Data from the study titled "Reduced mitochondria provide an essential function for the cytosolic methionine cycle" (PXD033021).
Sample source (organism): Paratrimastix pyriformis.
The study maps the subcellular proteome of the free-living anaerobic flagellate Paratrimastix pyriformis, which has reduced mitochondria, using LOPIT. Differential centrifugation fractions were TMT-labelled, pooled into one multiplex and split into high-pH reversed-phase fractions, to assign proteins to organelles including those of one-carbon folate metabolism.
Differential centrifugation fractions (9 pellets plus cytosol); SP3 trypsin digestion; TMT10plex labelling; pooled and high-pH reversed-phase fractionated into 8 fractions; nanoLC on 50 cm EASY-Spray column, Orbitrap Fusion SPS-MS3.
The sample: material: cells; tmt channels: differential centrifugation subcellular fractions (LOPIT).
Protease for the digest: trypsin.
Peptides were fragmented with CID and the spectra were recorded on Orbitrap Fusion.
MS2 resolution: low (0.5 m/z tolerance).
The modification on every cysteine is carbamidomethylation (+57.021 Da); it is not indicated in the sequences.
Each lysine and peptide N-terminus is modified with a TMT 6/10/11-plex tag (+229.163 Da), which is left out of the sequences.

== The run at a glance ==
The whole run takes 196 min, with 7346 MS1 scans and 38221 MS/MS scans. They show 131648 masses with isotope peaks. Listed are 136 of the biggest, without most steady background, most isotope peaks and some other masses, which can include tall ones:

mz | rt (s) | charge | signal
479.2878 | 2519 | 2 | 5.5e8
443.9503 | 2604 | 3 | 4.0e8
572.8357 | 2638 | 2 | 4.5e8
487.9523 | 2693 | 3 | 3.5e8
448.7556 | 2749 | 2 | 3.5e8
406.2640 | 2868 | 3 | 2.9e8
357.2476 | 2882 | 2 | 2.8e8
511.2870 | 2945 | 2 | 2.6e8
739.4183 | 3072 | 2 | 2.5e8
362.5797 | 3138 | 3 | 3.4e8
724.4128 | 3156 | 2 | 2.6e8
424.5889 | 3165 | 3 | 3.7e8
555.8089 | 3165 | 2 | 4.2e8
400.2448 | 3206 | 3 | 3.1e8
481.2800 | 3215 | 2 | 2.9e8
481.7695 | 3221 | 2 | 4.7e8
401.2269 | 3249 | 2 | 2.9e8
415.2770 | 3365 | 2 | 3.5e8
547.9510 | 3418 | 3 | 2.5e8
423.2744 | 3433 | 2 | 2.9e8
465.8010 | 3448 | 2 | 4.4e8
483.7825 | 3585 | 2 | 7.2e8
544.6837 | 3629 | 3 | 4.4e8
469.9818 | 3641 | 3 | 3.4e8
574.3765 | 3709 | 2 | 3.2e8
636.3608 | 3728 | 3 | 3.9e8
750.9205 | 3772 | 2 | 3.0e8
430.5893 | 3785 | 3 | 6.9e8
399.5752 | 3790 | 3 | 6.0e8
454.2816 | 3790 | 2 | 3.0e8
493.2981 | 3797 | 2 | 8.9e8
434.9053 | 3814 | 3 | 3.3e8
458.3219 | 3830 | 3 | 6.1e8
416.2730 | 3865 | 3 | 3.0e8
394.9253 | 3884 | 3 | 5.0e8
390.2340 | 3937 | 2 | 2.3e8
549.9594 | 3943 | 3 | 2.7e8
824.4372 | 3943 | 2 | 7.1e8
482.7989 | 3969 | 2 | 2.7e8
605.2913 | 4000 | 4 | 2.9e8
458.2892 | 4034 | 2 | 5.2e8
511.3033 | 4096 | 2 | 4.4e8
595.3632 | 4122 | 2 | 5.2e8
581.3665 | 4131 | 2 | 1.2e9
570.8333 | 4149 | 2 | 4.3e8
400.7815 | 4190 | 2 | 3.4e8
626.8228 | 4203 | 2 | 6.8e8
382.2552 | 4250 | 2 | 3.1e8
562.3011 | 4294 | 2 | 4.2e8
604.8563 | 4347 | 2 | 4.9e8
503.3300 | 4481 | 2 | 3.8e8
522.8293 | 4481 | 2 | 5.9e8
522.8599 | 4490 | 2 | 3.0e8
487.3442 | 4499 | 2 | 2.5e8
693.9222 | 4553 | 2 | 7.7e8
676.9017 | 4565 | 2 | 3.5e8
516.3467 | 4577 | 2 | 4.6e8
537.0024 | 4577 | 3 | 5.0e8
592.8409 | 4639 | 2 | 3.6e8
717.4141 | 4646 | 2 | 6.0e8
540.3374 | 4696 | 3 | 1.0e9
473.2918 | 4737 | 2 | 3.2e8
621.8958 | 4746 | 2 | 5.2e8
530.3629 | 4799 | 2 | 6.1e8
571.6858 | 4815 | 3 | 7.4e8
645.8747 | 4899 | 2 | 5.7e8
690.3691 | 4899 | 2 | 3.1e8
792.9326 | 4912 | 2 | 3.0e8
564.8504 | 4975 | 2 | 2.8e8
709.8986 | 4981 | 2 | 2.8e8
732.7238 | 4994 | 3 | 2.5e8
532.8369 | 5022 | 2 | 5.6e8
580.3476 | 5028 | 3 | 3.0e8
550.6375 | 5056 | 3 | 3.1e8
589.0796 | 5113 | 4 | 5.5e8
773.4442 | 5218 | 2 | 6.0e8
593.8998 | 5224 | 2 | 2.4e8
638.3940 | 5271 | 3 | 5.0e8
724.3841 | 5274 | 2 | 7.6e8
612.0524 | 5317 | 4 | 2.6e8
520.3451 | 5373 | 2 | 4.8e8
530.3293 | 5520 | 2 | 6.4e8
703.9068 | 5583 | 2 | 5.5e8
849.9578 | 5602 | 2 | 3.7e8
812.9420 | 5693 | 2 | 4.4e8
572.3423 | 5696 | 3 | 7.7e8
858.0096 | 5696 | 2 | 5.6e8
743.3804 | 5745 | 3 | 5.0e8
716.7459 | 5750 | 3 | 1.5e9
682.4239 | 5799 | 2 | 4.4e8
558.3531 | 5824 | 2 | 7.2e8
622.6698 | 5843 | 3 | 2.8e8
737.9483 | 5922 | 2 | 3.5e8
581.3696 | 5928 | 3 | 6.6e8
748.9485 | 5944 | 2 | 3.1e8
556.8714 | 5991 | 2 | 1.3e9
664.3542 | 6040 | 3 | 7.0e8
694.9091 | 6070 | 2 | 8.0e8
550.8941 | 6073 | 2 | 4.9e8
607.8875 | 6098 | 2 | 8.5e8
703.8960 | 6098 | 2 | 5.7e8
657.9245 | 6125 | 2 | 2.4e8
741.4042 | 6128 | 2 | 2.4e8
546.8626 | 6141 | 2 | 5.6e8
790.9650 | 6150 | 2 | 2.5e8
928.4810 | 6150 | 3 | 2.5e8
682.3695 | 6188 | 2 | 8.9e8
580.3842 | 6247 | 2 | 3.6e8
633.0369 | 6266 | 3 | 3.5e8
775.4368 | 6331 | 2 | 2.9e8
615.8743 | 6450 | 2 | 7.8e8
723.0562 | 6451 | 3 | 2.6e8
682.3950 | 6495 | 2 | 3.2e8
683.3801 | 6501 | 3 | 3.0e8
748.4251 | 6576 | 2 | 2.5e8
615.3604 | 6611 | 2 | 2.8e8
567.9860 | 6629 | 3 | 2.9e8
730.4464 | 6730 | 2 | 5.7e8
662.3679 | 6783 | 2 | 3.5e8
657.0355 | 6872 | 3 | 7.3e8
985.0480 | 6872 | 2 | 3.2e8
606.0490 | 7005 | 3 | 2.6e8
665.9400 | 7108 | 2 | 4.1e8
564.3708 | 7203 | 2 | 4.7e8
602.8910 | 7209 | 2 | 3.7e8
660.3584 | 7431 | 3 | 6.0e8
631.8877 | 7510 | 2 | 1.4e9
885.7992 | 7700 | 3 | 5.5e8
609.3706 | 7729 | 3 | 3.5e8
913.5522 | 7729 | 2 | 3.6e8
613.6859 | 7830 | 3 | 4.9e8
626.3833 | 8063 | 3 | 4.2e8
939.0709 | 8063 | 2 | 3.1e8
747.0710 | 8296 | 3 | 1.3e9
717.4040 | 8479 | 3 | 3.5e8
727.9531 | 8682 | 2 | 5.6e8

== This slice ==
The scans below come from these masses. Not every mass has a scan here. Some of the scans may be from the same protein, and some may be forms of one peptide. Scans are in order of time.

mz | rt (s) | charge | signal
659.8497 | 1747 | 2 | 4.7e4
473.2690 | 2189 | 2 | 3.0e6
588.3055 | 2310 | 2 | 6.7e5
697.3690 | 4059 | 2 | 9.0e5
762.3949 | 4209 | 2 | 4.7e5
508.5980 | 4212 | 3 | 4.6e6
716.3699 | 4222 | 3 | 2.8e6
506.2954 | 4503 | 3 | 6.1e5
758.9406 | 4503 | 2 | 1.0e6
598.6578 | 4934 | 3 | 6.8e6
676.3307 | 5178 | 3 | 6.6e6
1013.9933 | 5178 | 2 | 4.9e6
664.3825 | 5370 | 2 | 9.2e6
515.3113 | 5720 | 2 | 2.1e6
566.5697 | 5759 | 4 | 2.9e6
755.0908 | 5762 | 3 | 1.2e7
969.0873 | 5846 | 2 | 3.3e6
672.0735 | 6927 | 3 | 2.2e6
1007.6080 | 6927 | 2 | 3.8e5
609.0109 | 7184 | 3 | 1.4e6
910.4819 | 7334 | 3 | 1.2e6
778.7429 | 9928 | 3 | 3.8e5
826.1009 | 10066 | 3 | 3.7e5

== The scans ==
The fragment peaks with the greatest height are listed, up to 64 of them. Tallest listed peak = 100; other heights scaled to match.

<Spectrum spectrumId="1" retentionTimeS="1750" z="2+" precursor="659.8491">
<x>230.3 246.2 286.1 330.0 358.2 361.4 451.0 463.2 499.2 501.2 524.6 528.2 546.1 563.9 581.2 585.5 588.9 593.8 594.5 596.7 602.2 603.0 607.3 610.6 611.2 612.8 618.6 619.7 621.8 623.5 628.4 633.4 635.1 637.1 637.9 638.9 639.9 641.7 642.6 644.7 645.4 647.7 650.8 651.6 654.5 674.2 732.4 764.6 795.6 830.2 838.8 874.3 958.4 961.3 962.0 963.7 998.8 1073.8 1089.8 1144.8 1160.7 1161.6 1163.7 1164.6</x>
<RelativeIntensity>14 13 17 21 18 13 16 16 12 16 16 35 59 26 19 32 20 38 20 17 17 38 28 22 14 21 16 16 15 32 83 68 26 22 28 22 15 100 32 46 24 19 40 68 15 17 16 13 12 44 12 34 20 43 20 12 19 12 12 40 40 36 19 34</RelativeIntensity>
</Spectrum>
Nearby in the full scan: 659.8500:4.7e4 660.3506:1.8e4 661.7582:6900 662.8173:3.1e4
Ranking: {"QSTQGVQGER": 0.98}
Assignments:
- a1, 330.0
- b1, 358.2
- b3-18, 528.2
- b3, 546.1
- y6, 645.4
- precursor-18^2, 650.8
- precursor-17^2, 651.6
- b4, 674.2
- b6, 830.2
- y8, 874.3
- b7, 958.4
- y9, 961.3

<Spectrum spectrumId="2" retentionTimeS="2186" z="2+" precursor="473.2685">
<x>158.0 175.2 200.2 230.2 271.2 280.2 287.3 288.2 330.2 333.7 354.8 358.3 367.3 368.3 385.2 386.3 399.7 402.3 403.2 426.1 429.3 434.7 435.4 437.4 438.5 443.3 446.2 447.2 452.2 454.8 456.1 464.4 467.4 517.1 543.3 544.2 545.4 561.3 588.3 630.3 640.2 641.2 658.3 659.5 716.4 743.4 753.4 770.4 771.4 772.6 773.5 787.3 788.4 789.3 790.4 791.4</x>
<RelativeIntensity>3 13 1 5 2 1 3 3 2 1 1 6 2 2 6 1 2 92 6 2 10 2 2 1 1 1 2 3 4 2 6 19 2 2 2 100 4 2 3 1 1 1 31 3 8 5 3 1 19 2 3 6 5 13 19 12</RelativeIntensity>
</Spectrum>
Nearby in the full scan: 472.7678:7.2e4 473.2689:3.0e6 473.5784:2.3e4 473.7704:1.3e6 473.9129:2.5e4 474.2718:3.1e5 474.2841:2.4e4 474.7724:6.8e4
Ranking: {"GAADNLR": 0.99}
Assignments:
- y1, 175.2
- b1, 287.3
- y2, 288.2
- b2, 358.3
- y3-17, 385.2
- y3-17 iso1, 386.3
- y3, 402.3
- y3 iso1, 403.2
- b3, 429.3
- precursor-18^2, 464.4
- b4, 544.2
- b4 iso1, 545.4
- y5, 588.3
- b5, 658.3
- b6-18, 753.4
- b6, 771.4

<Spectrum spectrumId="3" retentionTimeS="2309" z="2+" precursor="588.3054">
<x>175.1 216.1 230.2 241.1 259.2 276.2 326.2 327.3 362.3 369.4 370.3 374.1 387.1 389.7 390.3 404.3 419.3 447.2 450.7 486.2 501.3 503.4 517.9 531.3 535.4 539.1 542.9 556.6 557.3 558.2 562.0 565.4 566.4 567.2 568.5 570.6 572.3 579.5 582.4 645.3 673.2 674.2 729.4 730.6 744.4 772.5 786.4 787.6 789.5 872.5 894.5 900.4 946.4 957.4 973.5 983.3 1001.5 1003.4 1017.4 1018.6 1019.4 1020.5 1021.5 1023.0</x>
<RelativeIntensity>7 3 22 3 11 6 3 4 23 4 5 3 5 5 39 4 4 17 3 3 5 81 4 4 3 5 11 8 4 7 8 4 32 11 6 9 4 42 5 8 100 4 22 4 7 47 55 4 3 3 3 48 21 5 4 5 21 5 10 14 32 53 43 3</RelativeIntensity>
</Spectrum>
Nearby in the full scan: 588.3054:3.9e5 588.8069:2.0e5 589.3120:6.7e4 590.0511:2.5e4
Ranking: {"CGPEVQTR": 0.99}
Assignments:
- y1, 175.1
- y2-17, 259.2
- y2, 276.2
- a1, 362.3
- b1, 390.3
- y3, 404.3
- a2, 419.3
- b2, 447.2
- y4-17, 486.2
- y4, 503.4
- precursor-18^2, 579.5
- a4, 645.3
- b4, 673.2
- b4 iso1, 674.2
- y6, 729.4
- y6 iso1, 730.6
- a5, 744.4
- b5, 772.5
- y7, 786.4
- b6, 900.4
- a7, 973.5
- b7, 1001.5

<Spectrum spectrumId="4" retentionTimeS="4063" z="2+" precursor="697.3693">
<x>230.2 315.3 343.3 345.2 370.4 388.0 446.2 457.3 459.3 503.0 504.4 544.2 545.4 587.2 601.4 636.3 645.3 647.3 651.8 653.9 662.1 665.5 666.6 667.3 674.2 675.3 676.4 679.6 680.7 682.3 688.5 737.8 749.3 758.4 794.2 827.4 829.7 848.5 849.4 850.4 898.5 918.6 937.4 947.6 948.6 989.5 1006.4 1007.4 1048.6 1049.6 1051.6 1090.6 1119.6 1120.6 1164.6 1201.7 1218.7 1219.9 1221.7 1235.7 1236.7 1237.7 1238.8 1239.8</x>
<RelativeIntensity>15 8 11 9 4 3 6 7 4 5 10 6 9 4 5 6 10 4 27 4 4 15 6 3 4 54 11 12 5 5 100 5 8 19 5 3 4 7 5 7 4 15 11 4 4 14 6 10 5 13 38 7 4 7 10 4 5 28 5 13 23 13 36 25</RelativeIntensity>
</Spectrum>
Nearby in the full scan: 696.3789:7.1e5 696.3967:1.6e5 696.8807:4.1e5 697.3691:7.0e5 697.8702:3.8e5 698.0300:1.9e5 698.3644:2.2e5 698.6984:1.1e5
Ranking: {"LNSTLCATER": 0.99}
Assignments:
- a1, 315.3
- b1, 343.3
- b2, 457.3
- y4-17, 459.3
- b3, 544.2
- y5, 636.3
- b4, 645.3
- precursor-18^2, 688.5
- y6, 749.3
- b5, 758.4
- y7, 850.4
- b6, 918.6
- y8, 937.4
- b7, 989.5
- y9, 1051.6
- b8, 1090.6
- b9-18, 1201.7

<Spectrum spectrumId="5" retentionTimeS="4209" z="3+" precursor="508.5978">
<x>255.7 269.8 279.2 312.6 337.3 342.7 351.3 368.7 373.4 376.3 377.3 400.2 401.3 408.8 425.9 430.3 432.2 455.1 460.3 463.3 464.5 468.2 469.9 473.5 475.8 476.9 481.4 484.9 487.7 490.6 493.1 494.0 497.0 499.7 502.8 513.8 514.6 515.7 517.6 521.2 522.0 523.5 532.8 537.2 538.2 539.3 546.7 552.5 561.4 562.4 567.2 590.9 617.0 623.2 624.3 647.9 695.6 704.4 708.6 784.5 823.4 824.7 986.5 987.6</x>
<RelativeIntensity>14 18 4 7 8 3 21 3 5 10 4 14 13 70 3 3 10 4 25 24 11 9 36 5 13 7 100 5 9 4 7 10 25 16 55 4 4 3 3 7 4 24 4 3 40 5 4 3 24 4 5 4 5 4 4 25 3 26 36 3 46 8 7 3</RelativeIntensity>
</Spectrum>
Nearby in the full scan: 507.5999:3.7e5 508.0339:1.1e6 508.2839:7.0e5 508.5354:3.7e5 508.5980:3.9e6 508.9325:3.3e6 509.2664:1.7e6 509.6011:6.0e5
Ranking: {"GNHYDFTSVVR": 0.99}
Assignments:
- b3^2, 269.8
- b4^2, 351.3
- b5^2, 408.8
- y4, 460.3
- y8^2, 494.0
- precursor-18^3, 502.8
- b7^2, 532.8
- b3, 538.2
- b3 iso1, 539.3
- y5, 561.4
- y6, 708.6
- y7, 823.4
- y8, 986.5
- y8 iso1, 987.6

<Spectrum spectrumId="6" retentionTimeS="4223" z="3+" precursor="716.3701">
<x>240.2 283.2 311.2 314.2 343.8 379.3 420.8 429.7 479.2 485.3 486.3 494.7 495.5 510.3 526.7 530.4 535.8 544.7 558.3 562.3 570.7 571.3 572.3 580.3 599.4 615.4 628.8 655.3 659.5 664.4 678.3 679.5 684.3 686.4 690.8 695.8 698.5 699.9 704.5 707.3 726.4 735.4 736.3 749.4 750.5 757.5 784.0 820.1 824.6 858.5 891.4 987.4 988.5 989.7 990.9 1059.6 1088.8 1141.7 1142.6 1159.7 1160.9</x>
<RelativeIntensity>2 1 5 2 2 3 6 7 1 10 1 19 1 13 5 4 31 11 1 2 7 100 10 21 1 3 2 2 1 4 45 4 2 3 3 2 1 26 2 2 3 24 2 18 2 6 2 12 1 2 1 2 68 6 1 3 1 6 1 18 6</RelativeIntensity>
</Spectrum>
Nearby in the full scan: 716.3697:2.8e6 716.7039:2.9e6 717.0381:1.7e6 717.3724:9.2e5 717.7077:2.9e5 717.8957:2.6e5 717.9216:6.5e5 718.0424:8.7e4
Ranking: {"TAAAAAATETAPAAAPAPEQH": 0.99}
Assignments:
- y10^2, 494.7
- y4, 510.3
- y11^2, 530.4
- b10-18^2, 535.8
- b10^2, 544.7
- b11-18^2, 571.3
- b11^2, 580.3
- b5, 615.4
- b12^2, 628.8
- b13-18^2, 655.3
- b13^2, 664.4
- y6, 678.3
- y6 iso1, 679.5
- b6, 686.4
- b14^2, 699.9
- b15-18^2, 726.4
- b15^2, 735.4
- y7, 749.4
- y7 iso1, 750.5
- b7, 757.5
- b8, 858.5
- y10, 988.5
- y10 iso1, 989.7
- y11, 1059.6
- b11-18, 1141.7
- b11-18 iso1, 1142.6
- b11, 1159.7
- b11 iso1, 1160.9

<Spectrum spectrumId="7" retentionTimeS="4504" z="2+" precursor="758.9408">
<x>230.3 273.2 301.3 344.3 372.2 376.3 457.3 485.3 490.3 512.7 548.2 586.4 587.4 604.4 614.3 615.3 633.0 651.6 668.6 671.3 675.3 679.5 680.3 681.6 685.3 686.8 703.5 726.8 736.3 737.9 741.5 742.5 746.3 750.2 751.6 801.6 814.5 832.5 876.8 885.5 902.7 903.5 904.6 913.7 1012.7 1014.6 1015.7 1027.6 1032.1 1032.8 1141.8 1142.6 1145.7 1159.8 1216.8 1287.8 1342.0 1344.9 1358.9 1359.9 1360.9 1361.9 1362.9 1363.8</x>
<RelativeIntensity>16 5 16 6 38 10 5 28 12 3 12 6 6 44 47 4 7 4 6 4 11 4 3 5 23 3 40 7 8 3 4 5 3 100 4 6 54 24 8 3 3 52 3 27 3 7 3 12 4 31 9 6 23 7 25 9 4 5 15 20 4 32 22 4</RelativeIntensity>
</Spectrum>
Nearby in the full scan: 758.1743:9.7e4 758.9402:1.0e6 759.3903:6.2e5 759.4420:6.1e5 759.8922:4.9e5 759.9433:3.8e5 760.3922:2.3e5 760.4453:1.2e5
Ranking: {"AALEAEVNNK": 0.99}
Assignments:
- a1, 273.2
- b1, 301.3
- a2, 344.3
- b2, 372.2
- y1, 376.3
- a3, 457.3
- b3, 485.3
- y2, 490.3
- y3, 604.4
- b4, 614.3
- b4 iso1, 615.3
- b5 or y4-18, 685.3
- y4, 703.5
- precursor-18^2, 750.2
- b6, 814.5
- y5, 832.5
- y6, 903.5
- y6 iso1, 904.6
- b7, 913.7
- y7-18, 1014.6
- b8, 1027.6
- y7, 1032.8
- b9, 1141.8
- b9 iso1, 1142.6
- y8, 1145.7
- y9, 1216.8

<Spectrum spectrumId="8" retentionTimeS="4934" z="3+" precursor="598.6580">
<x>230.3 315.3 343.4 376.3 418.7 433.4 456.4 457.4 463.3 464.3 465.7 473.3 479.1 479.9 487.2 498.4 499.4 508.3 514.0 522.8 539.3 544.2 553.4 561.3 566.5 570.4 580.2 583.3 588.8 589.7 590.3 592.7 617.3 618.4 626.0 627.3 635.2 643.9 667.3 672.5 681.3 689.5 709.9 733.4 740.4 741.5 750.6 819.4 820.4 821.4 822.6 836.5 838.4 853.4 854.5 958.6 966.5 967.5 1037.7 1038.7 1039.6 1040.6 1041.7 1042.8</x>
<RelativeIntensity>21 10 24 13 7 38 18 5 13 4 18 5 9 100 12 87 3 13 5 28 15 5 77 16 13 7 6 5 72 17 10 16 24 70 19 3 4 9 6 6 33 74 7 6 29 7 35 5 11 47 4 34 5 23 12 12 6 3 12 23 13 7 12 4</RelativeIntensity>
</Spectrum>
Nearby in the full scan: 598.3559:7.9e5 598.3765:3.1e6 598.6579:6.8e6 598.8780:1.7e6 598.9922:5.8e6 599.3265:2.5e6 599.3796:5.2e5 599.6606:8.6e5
Ranking: {"YDLEAHFAGQGK": 0.99}
Assignments:
- y1, 376.3
- y6^2, 418.7
- y2, 433.4
- b6^2, 479.9
- y7^2, 487.2
- b2, 508.3
- y8^2, 522.8
- b7^2, 553.4
- y3, 561.3
- b8^2, 588.8
- precursor-18^3, 592.7
- b9^2, 617.3
- y4, 618.4
- y10^2, 643.9
- b10^2, 681.3
- y5, 689.5
- b11^2, 709.9
- b4, 750.6
- b5, 821.4
- b5 iso1, 822.6
- y6, 836.5
- b6, 958.6

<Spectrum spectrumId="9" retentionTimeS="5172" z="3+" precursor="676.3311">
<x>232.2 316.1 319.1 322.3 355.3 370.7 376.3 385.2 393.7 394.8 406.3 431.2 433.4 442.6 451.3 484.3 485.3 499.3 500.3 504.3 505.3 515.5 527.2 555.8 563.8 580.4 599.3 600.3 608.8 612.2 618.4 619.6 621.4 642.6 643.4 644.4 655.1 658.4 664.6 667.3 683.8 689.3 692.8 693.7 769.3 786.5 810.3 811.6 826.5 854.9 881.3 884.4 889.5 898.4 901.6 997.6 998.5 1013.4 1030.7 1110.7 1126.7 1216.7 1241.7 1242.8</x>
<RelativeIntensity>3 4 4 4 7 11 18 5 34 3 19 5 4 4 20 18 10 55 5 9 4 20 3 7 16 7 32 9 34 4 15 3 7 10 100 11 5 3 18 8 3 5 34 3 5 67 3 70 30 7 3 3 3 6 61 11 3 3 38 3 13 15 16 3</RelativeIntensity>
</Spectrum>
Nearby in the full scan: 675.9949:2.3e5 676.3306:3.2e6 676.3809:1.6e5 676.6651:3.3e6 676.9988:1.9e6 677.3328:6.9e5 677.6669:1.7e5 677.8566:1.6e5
Ranking: {"DGIQPAWEDPANQGSGR": 0.99}
Assignments:
- y2, 232.2
- y3, 319.1
- y4, 376.3
- y8^2, 393.7
- y9^2, 451.3
- y5, 504.3
- y5 iso1, 505.3
- b3, 515.5
- b8^2, 563.8
- y11^2, 608.8
- y6, 618.4
- b9^2, 621.4
- b4, 643.4
- y7, 689.3
- y13^2, 692.8
- y8, 786.5
- b6, 811.6
- b13^2, 826.5
- b15-18^2, 889.5
- y9, 901.6
- b7, 997.6
- b7 iso1, 998.5
- y10, 1030.7
- b8, 1126.7
- y11, 1216.7
- b9, 1241.7
- b9 iso1, 1242.8

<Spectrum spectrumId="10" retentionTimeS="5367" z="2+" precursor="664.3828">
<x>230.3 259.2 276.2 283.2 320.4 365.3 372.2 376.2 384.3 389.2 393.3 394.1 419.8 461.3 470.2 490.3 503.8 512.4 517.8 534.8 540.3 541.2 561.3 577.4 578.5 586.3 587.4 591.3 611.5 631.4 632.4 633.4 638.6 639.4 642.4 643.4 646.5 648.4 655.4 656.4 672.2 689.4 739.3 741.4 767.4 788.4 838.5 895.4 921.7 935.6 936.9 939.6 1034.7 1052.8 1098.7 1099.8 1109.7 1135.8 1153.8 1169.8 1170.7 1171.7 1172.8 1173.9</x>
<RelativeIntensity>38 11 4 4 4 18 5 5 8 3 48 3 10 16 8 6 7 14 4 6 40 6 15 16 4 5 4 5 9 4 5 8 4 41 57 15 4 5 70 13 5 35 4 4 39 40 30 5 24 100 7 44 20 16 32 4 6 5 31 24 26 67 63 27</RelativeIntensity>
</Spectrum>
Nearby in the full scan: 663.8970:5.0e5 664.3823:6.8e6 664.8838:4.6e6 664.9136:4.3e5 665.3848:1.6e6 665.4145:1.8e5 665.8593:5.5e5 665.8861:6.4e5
Ranking: {"YFVQATITR": 0.99}
Assignments:
- y2-17, 259.2
- y2, 276.2
- a1, 365.3
- y3-17, 372.2
- y3, 389.2
- b1, 393.3
- y4, 490.3
- a2, 512.4
- b2, 540.3
- b2 iso1, 541.2
- y5, 561.3
- a3, 611.5
- b3, 639.4
- precursor-18^2, 655.4
- y6, 689.4
- b4, 767.4
- y7, 788.4
- b5, 838.5
- y8, 935.6
- b6, 939.6
- b7-18, 1034.7
- b7, 1052.8
- b8-18, 1135.8
- b8, 1153.8

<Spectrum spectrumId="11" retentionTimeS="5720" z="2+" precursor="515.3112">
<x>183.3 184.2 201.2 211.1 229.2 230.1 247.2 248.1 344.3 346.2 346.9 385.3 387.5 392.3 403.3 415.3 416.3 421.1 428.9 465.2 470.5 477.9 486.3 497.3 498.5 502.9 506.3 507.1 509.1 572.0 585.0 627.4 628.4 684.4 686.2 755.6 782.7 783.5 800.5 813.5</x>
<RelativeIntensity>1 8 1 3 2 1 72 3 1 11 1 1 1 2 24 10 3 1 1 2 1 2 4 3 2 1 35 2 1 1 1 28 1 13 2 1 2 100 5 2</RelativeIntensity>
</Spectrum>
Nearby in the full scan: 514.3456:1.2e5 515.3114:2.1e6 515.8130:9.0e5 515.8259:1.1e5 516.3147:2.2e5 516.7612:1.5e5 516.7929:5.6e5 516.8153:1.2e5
Ranking: unidentified

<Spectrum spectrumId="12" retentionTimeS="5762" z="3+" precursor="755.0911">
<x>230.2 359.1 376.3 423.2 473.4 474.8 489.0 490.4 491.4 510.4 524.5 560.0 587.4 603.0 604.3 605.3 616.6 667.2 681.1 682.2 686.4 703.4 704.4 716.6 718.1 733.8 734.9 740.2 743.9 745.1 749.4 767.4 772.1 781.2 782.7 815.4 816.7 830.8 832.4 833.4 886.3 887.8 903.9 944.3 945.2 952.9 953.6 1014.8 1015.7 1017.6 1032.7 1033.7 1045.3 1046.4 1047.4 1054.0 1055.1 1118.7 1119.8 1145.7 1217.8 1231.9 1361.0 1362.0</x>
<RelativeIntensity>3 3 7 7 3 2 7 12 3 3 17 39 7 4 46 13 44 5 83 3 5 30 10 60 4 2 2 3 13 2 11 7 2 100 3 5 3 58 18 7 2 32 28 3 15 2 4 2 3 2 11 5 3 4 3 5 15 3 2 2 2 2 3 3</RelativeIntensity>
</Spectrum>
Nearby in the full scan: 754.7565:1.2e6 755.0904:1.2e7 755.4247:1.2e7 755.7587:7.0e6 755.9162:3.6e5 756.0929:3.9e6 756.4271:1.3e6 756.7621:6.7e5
Relative to scan 7, the neutral mass is about 746.38 Da heavier. The peaks in common include that scan's y1, y2, y3, y4, y5, y7 and y8. Moved by the same mass: scan 7's b2 to 1118.7 (b6 here), b3 to 1231.9 (b7 here), b4 to 1361.0 (b8 here).
Ranking: {"EKEMAALEAEVNNK": 0.99}
Assignments:
- y1, 376.3
- y2-17, 473.4
- b4^2, 489.0
- y2, 490.4
- y2 iso1, 491.4
- b5^2, 524.5
- b6^2, 560.0
- y3-17, 587.4
- y3, 604.3
- y3 iso1, 605.3
- b7^2, 616.6
- b8^2, 681.1
- y4-17, 686.4
- y4, 703.4
- y4 iso1, 704.4
- b2 or b9^2, 716.6
- precursor-18^3, 749.4
- b10-18^2, 772.1
- b10^2, 781.2
- y5-17, 815.4
- b11^2, 830.8
- y5, 832.4
- y5 iso1, 833.4
- b12^2, 887.8
- y7, 1032.7
- y7 iso1, 1033.7
- b6, 1118.7
- b6 iso1, 1119.8
- y8, 1145.7
- b7, 1231.9
- b8, 1361.0

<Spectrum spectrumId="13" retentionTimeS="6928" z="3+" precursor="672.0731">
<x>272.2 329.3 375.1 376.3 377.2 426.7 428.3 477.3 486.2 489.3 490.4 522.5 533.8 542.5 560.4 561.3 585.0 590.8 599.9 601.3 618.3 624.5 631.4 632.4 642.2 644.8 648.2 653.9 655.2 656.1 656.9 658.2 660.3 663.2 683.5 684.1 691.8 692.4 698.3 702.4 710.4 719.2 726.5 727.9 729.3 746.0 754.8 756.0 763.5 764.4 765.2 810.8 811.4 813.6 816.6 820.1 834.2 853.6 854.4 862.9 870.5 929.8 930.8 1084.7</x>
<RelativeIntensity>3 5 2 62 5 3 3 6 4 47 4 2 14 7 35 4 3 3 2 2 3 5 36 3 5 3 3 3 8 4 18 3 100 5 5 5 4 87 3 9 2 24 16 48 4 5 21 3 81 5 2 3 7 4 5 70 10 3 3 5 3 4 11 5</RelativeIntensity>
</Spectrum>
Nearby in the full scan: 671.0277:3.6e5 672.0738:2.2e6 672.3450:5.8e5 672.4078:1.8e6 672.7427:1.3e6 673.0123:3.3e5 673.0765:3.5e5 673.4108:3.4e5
Ranking: {"VVNIASGTLNNAAALK": 0.99}
Assignments:
- b1, 329.3
- y1, 376.3
- y1 iso1, 377.2
- b2, 428.3
- y2, 489.3
- y2 iso1, 490.4
- y8^2, 522.5
- b9-18^2, 533.8
- y3, 560.4
- y3 iso1, 561.3
- b10^2, 599.9
- y10^2, 601.3
- y4, 631.4
- y4 iso1, 632.4
- y11^2, 644.8
- b11^2, 656.9
- b12^2, 692.4
- y5, 702.4
- b13-18^2, 719.2
- b5, 726.5
- b13^2, 727.9
- b14-18^2 or b14-17^2, 754.8
- b14^2, 763.5
- b6, 813.6
- y6, 816.6
- b15^2, 820.1
- b7, 870.5
- y7, 930.8
- b9, 1084.7

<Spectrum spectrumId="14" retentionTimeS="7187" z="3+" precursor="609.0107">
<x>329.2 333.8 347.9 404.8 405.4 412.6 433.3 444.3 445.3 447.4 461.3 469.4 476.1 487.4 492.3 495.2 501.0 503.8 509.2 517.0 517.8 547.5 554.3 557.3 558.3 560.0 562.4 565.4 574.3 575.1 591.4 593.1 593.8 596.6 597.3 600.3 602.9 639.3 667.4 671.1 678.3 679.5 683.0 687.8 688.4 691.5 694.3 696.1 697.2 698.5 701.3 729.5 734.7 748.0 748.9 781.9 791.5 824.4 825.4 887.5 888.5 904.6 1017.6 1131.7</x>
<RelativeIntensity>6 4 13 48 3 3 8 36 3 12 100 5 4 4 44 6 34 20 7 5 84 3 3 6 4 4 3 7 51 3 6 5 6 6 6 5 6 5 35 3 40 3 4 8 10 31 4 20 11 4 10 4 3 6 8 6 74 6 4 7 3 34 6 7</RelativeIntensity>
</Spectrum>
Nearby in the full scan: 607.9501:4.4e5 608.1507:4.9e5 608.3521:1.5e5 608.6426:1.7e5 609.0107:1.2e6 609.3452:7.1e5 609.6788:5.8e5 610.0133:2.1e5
Ranking: {"VDLHNLILADYPGR": 0.99}
Assignments:
- b4^2, 347.9
- b5^2, 404.8
- b2, 444.3
- b2 iso1, 445.3
- b6^2 or y12^3, 461.3
- y4, 492.3
- b7^2, 517.8
- b8^2, 574.3
- b10^2, 667.4
- y6, 678.3
- y6 iso1, 679.5
- y12^2, 691.5
- b4, 694.3
- y7, 791.5
- y8, 904.6
- y10, 1131.7

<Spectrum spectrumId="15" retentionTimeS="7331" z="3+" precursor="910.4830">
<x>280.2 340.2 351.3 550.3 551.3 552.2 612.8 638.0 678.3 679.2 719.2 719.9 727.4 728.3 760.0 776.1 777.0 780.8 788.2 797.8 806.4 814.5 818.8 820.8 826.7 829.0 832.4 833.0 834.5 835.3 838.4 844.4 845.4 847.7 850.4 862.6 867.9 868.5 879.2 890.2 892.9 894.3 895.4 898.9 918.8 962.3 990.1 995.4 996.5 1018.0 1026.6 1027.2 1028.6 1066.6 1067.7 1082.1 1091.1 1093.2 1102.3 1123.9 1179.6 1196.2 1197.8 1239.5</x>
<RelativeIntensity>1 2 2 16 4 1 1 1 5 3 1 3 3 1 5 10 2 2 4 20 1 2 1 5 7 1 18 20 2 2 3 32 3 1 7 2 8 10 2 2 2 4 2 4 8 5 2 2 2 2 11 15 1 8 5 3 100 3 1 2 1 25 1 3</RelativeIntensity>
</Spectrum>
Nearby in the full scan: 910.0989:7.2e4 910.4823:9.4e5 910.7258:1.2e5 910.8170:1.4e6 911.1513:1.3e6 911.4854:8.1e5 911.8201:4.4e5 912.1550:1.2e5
Ranking: {"VTGEGEDKYLIATSEQPISAY": 0.99}
Assignments:
- y3, 340.2
- y5, 550.3
- y5 iso1, 551.3
- y6, 678.3
- b10^2, 776.1
- b11^2, 832.4
- b12^2, 867.9
- y8, 894.3
- y8 iso1, 895.4
- y9, 995.4
- b15^2, 1026.6
- y10, 1066.6
- y10 iso1, 1067.7
- b16^2, 1091.1

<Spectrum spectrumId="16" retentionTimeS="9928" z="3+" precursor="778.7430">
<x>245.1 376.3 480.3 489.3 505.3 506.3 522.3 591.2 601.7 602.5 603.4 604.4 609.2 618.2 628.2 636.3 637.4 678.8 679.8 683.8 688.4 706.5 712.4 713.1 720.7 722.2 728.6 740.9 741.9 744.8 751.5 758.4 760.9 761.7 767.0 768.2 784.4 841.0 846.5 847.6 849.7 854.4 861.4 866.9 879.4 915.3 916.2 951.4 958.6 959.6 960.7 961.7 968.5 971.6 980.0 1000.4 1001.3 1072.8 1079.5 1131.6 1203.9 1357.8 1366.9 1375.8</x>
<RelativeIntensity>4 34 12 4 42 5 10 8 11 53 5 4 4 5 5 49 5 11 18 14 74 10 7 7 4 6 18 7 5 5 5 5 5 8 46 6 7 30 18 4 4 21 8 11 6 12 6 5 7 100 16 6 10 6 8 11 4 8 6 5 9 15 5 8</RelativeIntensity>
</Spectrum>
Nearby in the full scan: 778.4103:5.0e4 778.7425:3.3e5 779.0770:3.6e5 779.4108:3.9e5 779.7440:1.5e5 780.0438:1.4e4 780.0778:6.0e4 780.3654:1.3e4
Ranking: {"QMIPFLPFYNSMMEK": 0.99}
Assignments:
- y1, 376.3
- b6^2, 480.3
- b2, 489.3
- y2, 505.3
- y2 iso1, 506.3
- b8^2 or b3, 602.5
- y3, 636.3
- y3 iso1, 637.4
- b9^2, 683.8
- y9^2, 688.4
- b10^2, 740.9
- y10^2, 744.8
- b11^2, 784.4
- b12-18^2, 841.0
- b5, 846.5
- b5 iso1, 847.6
- y5, 854.4
- y12^2, 866.9
- b13^2 or y13-17^2, 915.3
- y6-17, 951.4
- b6, 959.6
- b6 iso1, 960.7
- y6, 968.5
- b14^2, 980.0
- y7, 1131.6
- b9, 1366.9
- y9, 1375.8

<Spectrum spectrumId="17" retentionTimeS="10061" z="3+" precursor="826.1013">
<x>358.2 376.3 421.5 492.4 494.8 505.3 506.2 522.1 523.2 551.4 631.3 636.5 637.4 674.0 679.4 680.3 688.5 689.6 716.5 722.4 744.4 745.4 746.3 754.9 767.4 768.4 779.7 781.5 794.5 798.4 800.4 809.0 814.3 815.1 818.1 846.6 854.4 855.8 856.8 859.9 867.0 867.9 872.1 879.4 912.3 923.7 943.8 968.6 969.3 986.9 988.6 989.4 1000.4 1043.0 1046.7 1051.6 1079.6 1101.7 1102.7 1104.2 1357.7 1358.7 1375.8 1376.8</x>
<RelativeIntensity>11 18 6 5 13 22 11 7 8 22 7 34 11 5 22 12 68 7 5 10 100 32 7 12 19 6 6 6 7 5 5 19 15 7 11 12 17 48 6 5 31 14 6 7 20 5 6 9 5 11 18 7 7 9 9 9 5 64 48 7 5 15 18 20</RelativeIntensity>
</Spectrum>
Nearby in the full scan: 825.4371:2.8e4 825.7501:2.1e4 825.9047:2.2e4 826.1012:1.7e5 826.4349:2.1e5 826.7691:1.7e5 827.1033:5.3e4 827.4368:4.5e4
Relative to scan 16, the neutral mass is about 142.07 Da heavier. Shared peaks include scan 16's y1, y2, y3, y5, y6, y9, y9^2 and y12^2. Shifted by that mass, divided by the ion's charge: that scan's b5 to 988.6 (b7 here), b6 to 1101.7 (b8 here), b6^2 to 551.4 (b8^2 here), b9^2 to 754.9 (b11^2 here), b11^2 to 855.8 (b13^2 here).
Ranking: {"AAQMIPFLPFYNSMMEK": 0.99}
Assignments:
- y1-18, 358.2
- y1, 376.3
- b7^2, 494.8
- y2, 505.3
- b8^2, 551.4
- y3, 636.5
- y3 iso1, 637.4
- y9-18^2, 679.4
- y9^2, 688.5
- a5, 716.5
- b5, 744.4
- b5 iso1, 745.4
- b11^2, 754.9
- y4, 767.4
- y4 iso1, 768.4
- b13-18^2, 846.6
- y5, 854.4
- b13^2, 855.8
- y12^2, 867.0
- y13^2, 923.7
- y6, 968.6
- b15^2, 986.9
- b7, 988.6
- y16-18^2, 1079.6
- b8, 1101.7
- b8 iso1, 1102.7
- y9-18, 1357.7
- y9, 1375.8

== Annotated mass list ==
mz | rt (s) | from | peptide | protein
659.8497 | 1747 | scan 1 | QSTQGVQGER | Reticulon-like protein (A0ABQ8UQI9)
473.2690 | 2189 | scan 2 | GAADNLR | serine--tRNA ligase (A0ABQ8UAB9)
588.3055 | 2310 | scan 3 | CGPEVQTR | Eukaryotic initiation factor 4E (A0ABQ8UQH3)
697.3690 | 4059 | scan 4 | LNSTLCATER | serine--tRNA ligase (A0ABQ8UAB9)
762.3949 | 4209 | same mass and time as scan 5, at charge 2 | GNHYDFTSVVR | Vacuolar protein sorting 26 (Vps26) (A0ABQ8U997)
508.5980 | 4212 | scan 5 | GNHYDFTSVVR | Vacuolar protein sorting 26 (Vps26) (A0ABQ8U997)
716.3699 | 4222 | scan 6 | TAAAAAATETAPAAAPAPEQH | serine--tRNA ligase (A0ABQ8UAB9)
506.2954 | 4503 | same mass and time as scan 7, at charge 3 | AALEAEVNNK | serine--tRNA ligase (A0ABQ8UAB9)
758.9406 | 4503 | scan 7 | AALEAEVNNK | serine--tRNA ligase (A0ABQ8UAB9)
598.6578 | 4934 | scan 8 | YDLEAHFAGQGK | serine--tRNA ligase (A0ABQ8UAB9)
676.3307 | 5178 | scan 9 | DGIQPAWEDPANQGSGR | Eukaryotic initiation factor 4E (A0ABQ8UQH3)
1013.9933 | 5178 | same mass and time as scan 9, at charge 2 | DGIQPAWEDPANQGSGR | Eukaryotic initiation factor 4E (A0ABQ8UQH3)
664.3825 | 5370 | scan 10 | YFVQATITR | Vacuolar protein sorting 26 (Vps26) (A0ABQ8U997)
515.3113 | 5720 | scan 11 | unknown | -
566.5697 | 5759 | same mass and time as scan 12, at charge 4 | EKEMAALEAEVNNK | serine--tRNA ligase (A0ABQ8UAB9)
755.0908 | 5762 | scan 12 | EKEMAALEAEVNNK | serine--tRNA ligase (A0ABQ8UAB9)
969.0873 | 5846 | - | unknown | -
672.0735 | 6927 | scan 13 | VVNIASGTLNNAAALK | serine--tRNA ligase (A0ABQ8UAB9)
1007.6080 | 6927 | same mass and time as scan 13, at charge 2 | VVNIASGTLNNAAALK | serine--tRNA ligase (A0ABQ8UAB9)
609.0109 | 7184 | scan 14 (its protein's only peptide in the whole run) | VDLHNLILADYPGR | Palmitoyltransferase (A0ABQ8UKT7) (rests on one peptide)
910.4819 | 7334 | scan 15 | VTGEGEDKYLIATSEQPISAY | serine--tRNA ligase (A0ABQ8UAB9)
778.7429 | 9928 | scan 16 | QMIPFLPFYNSMMEK | Reticulon-like protein (A0ABQ8UQI9)
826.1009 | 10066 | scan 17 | AAQMIPFLPFYNSMMEK | Reticulon-like protein (A0ABQ8UQI9)

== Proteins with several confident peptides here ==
- Scans 1, 16 and 17: 3 peptides of Reticulon-like protein (PAPYR_1995, A0ABQ8UQI9). These scans cover residues 124-133 and 145-161 of its 271 residues.
- Scans 2, 4, 6, 7, 8, 12, 13 and 15: 8 peptides of serine--tRNA ligase (PAPYR_8621, A0ABQ8UAB9). These scans cover residues 69-75, 116-129, 251-271, 351-378, 417-426 and 499-519 of its 519 residues.
- Scans 3 and 9: 2 peptides of Eukaryotic initiation factor 4E (PAPYR_1978, A0ABQ8UQH3). These scans cover residues 46-62 and 122-129 of its 158 residues.
- Scans 5 and 10: 2 peptides of Vacuolar protein sorting 26 (Vps26) (PAPYR_9105, A0ABQ8U997). These scans cover residues 84-94 and 131-139 of its 301 residues.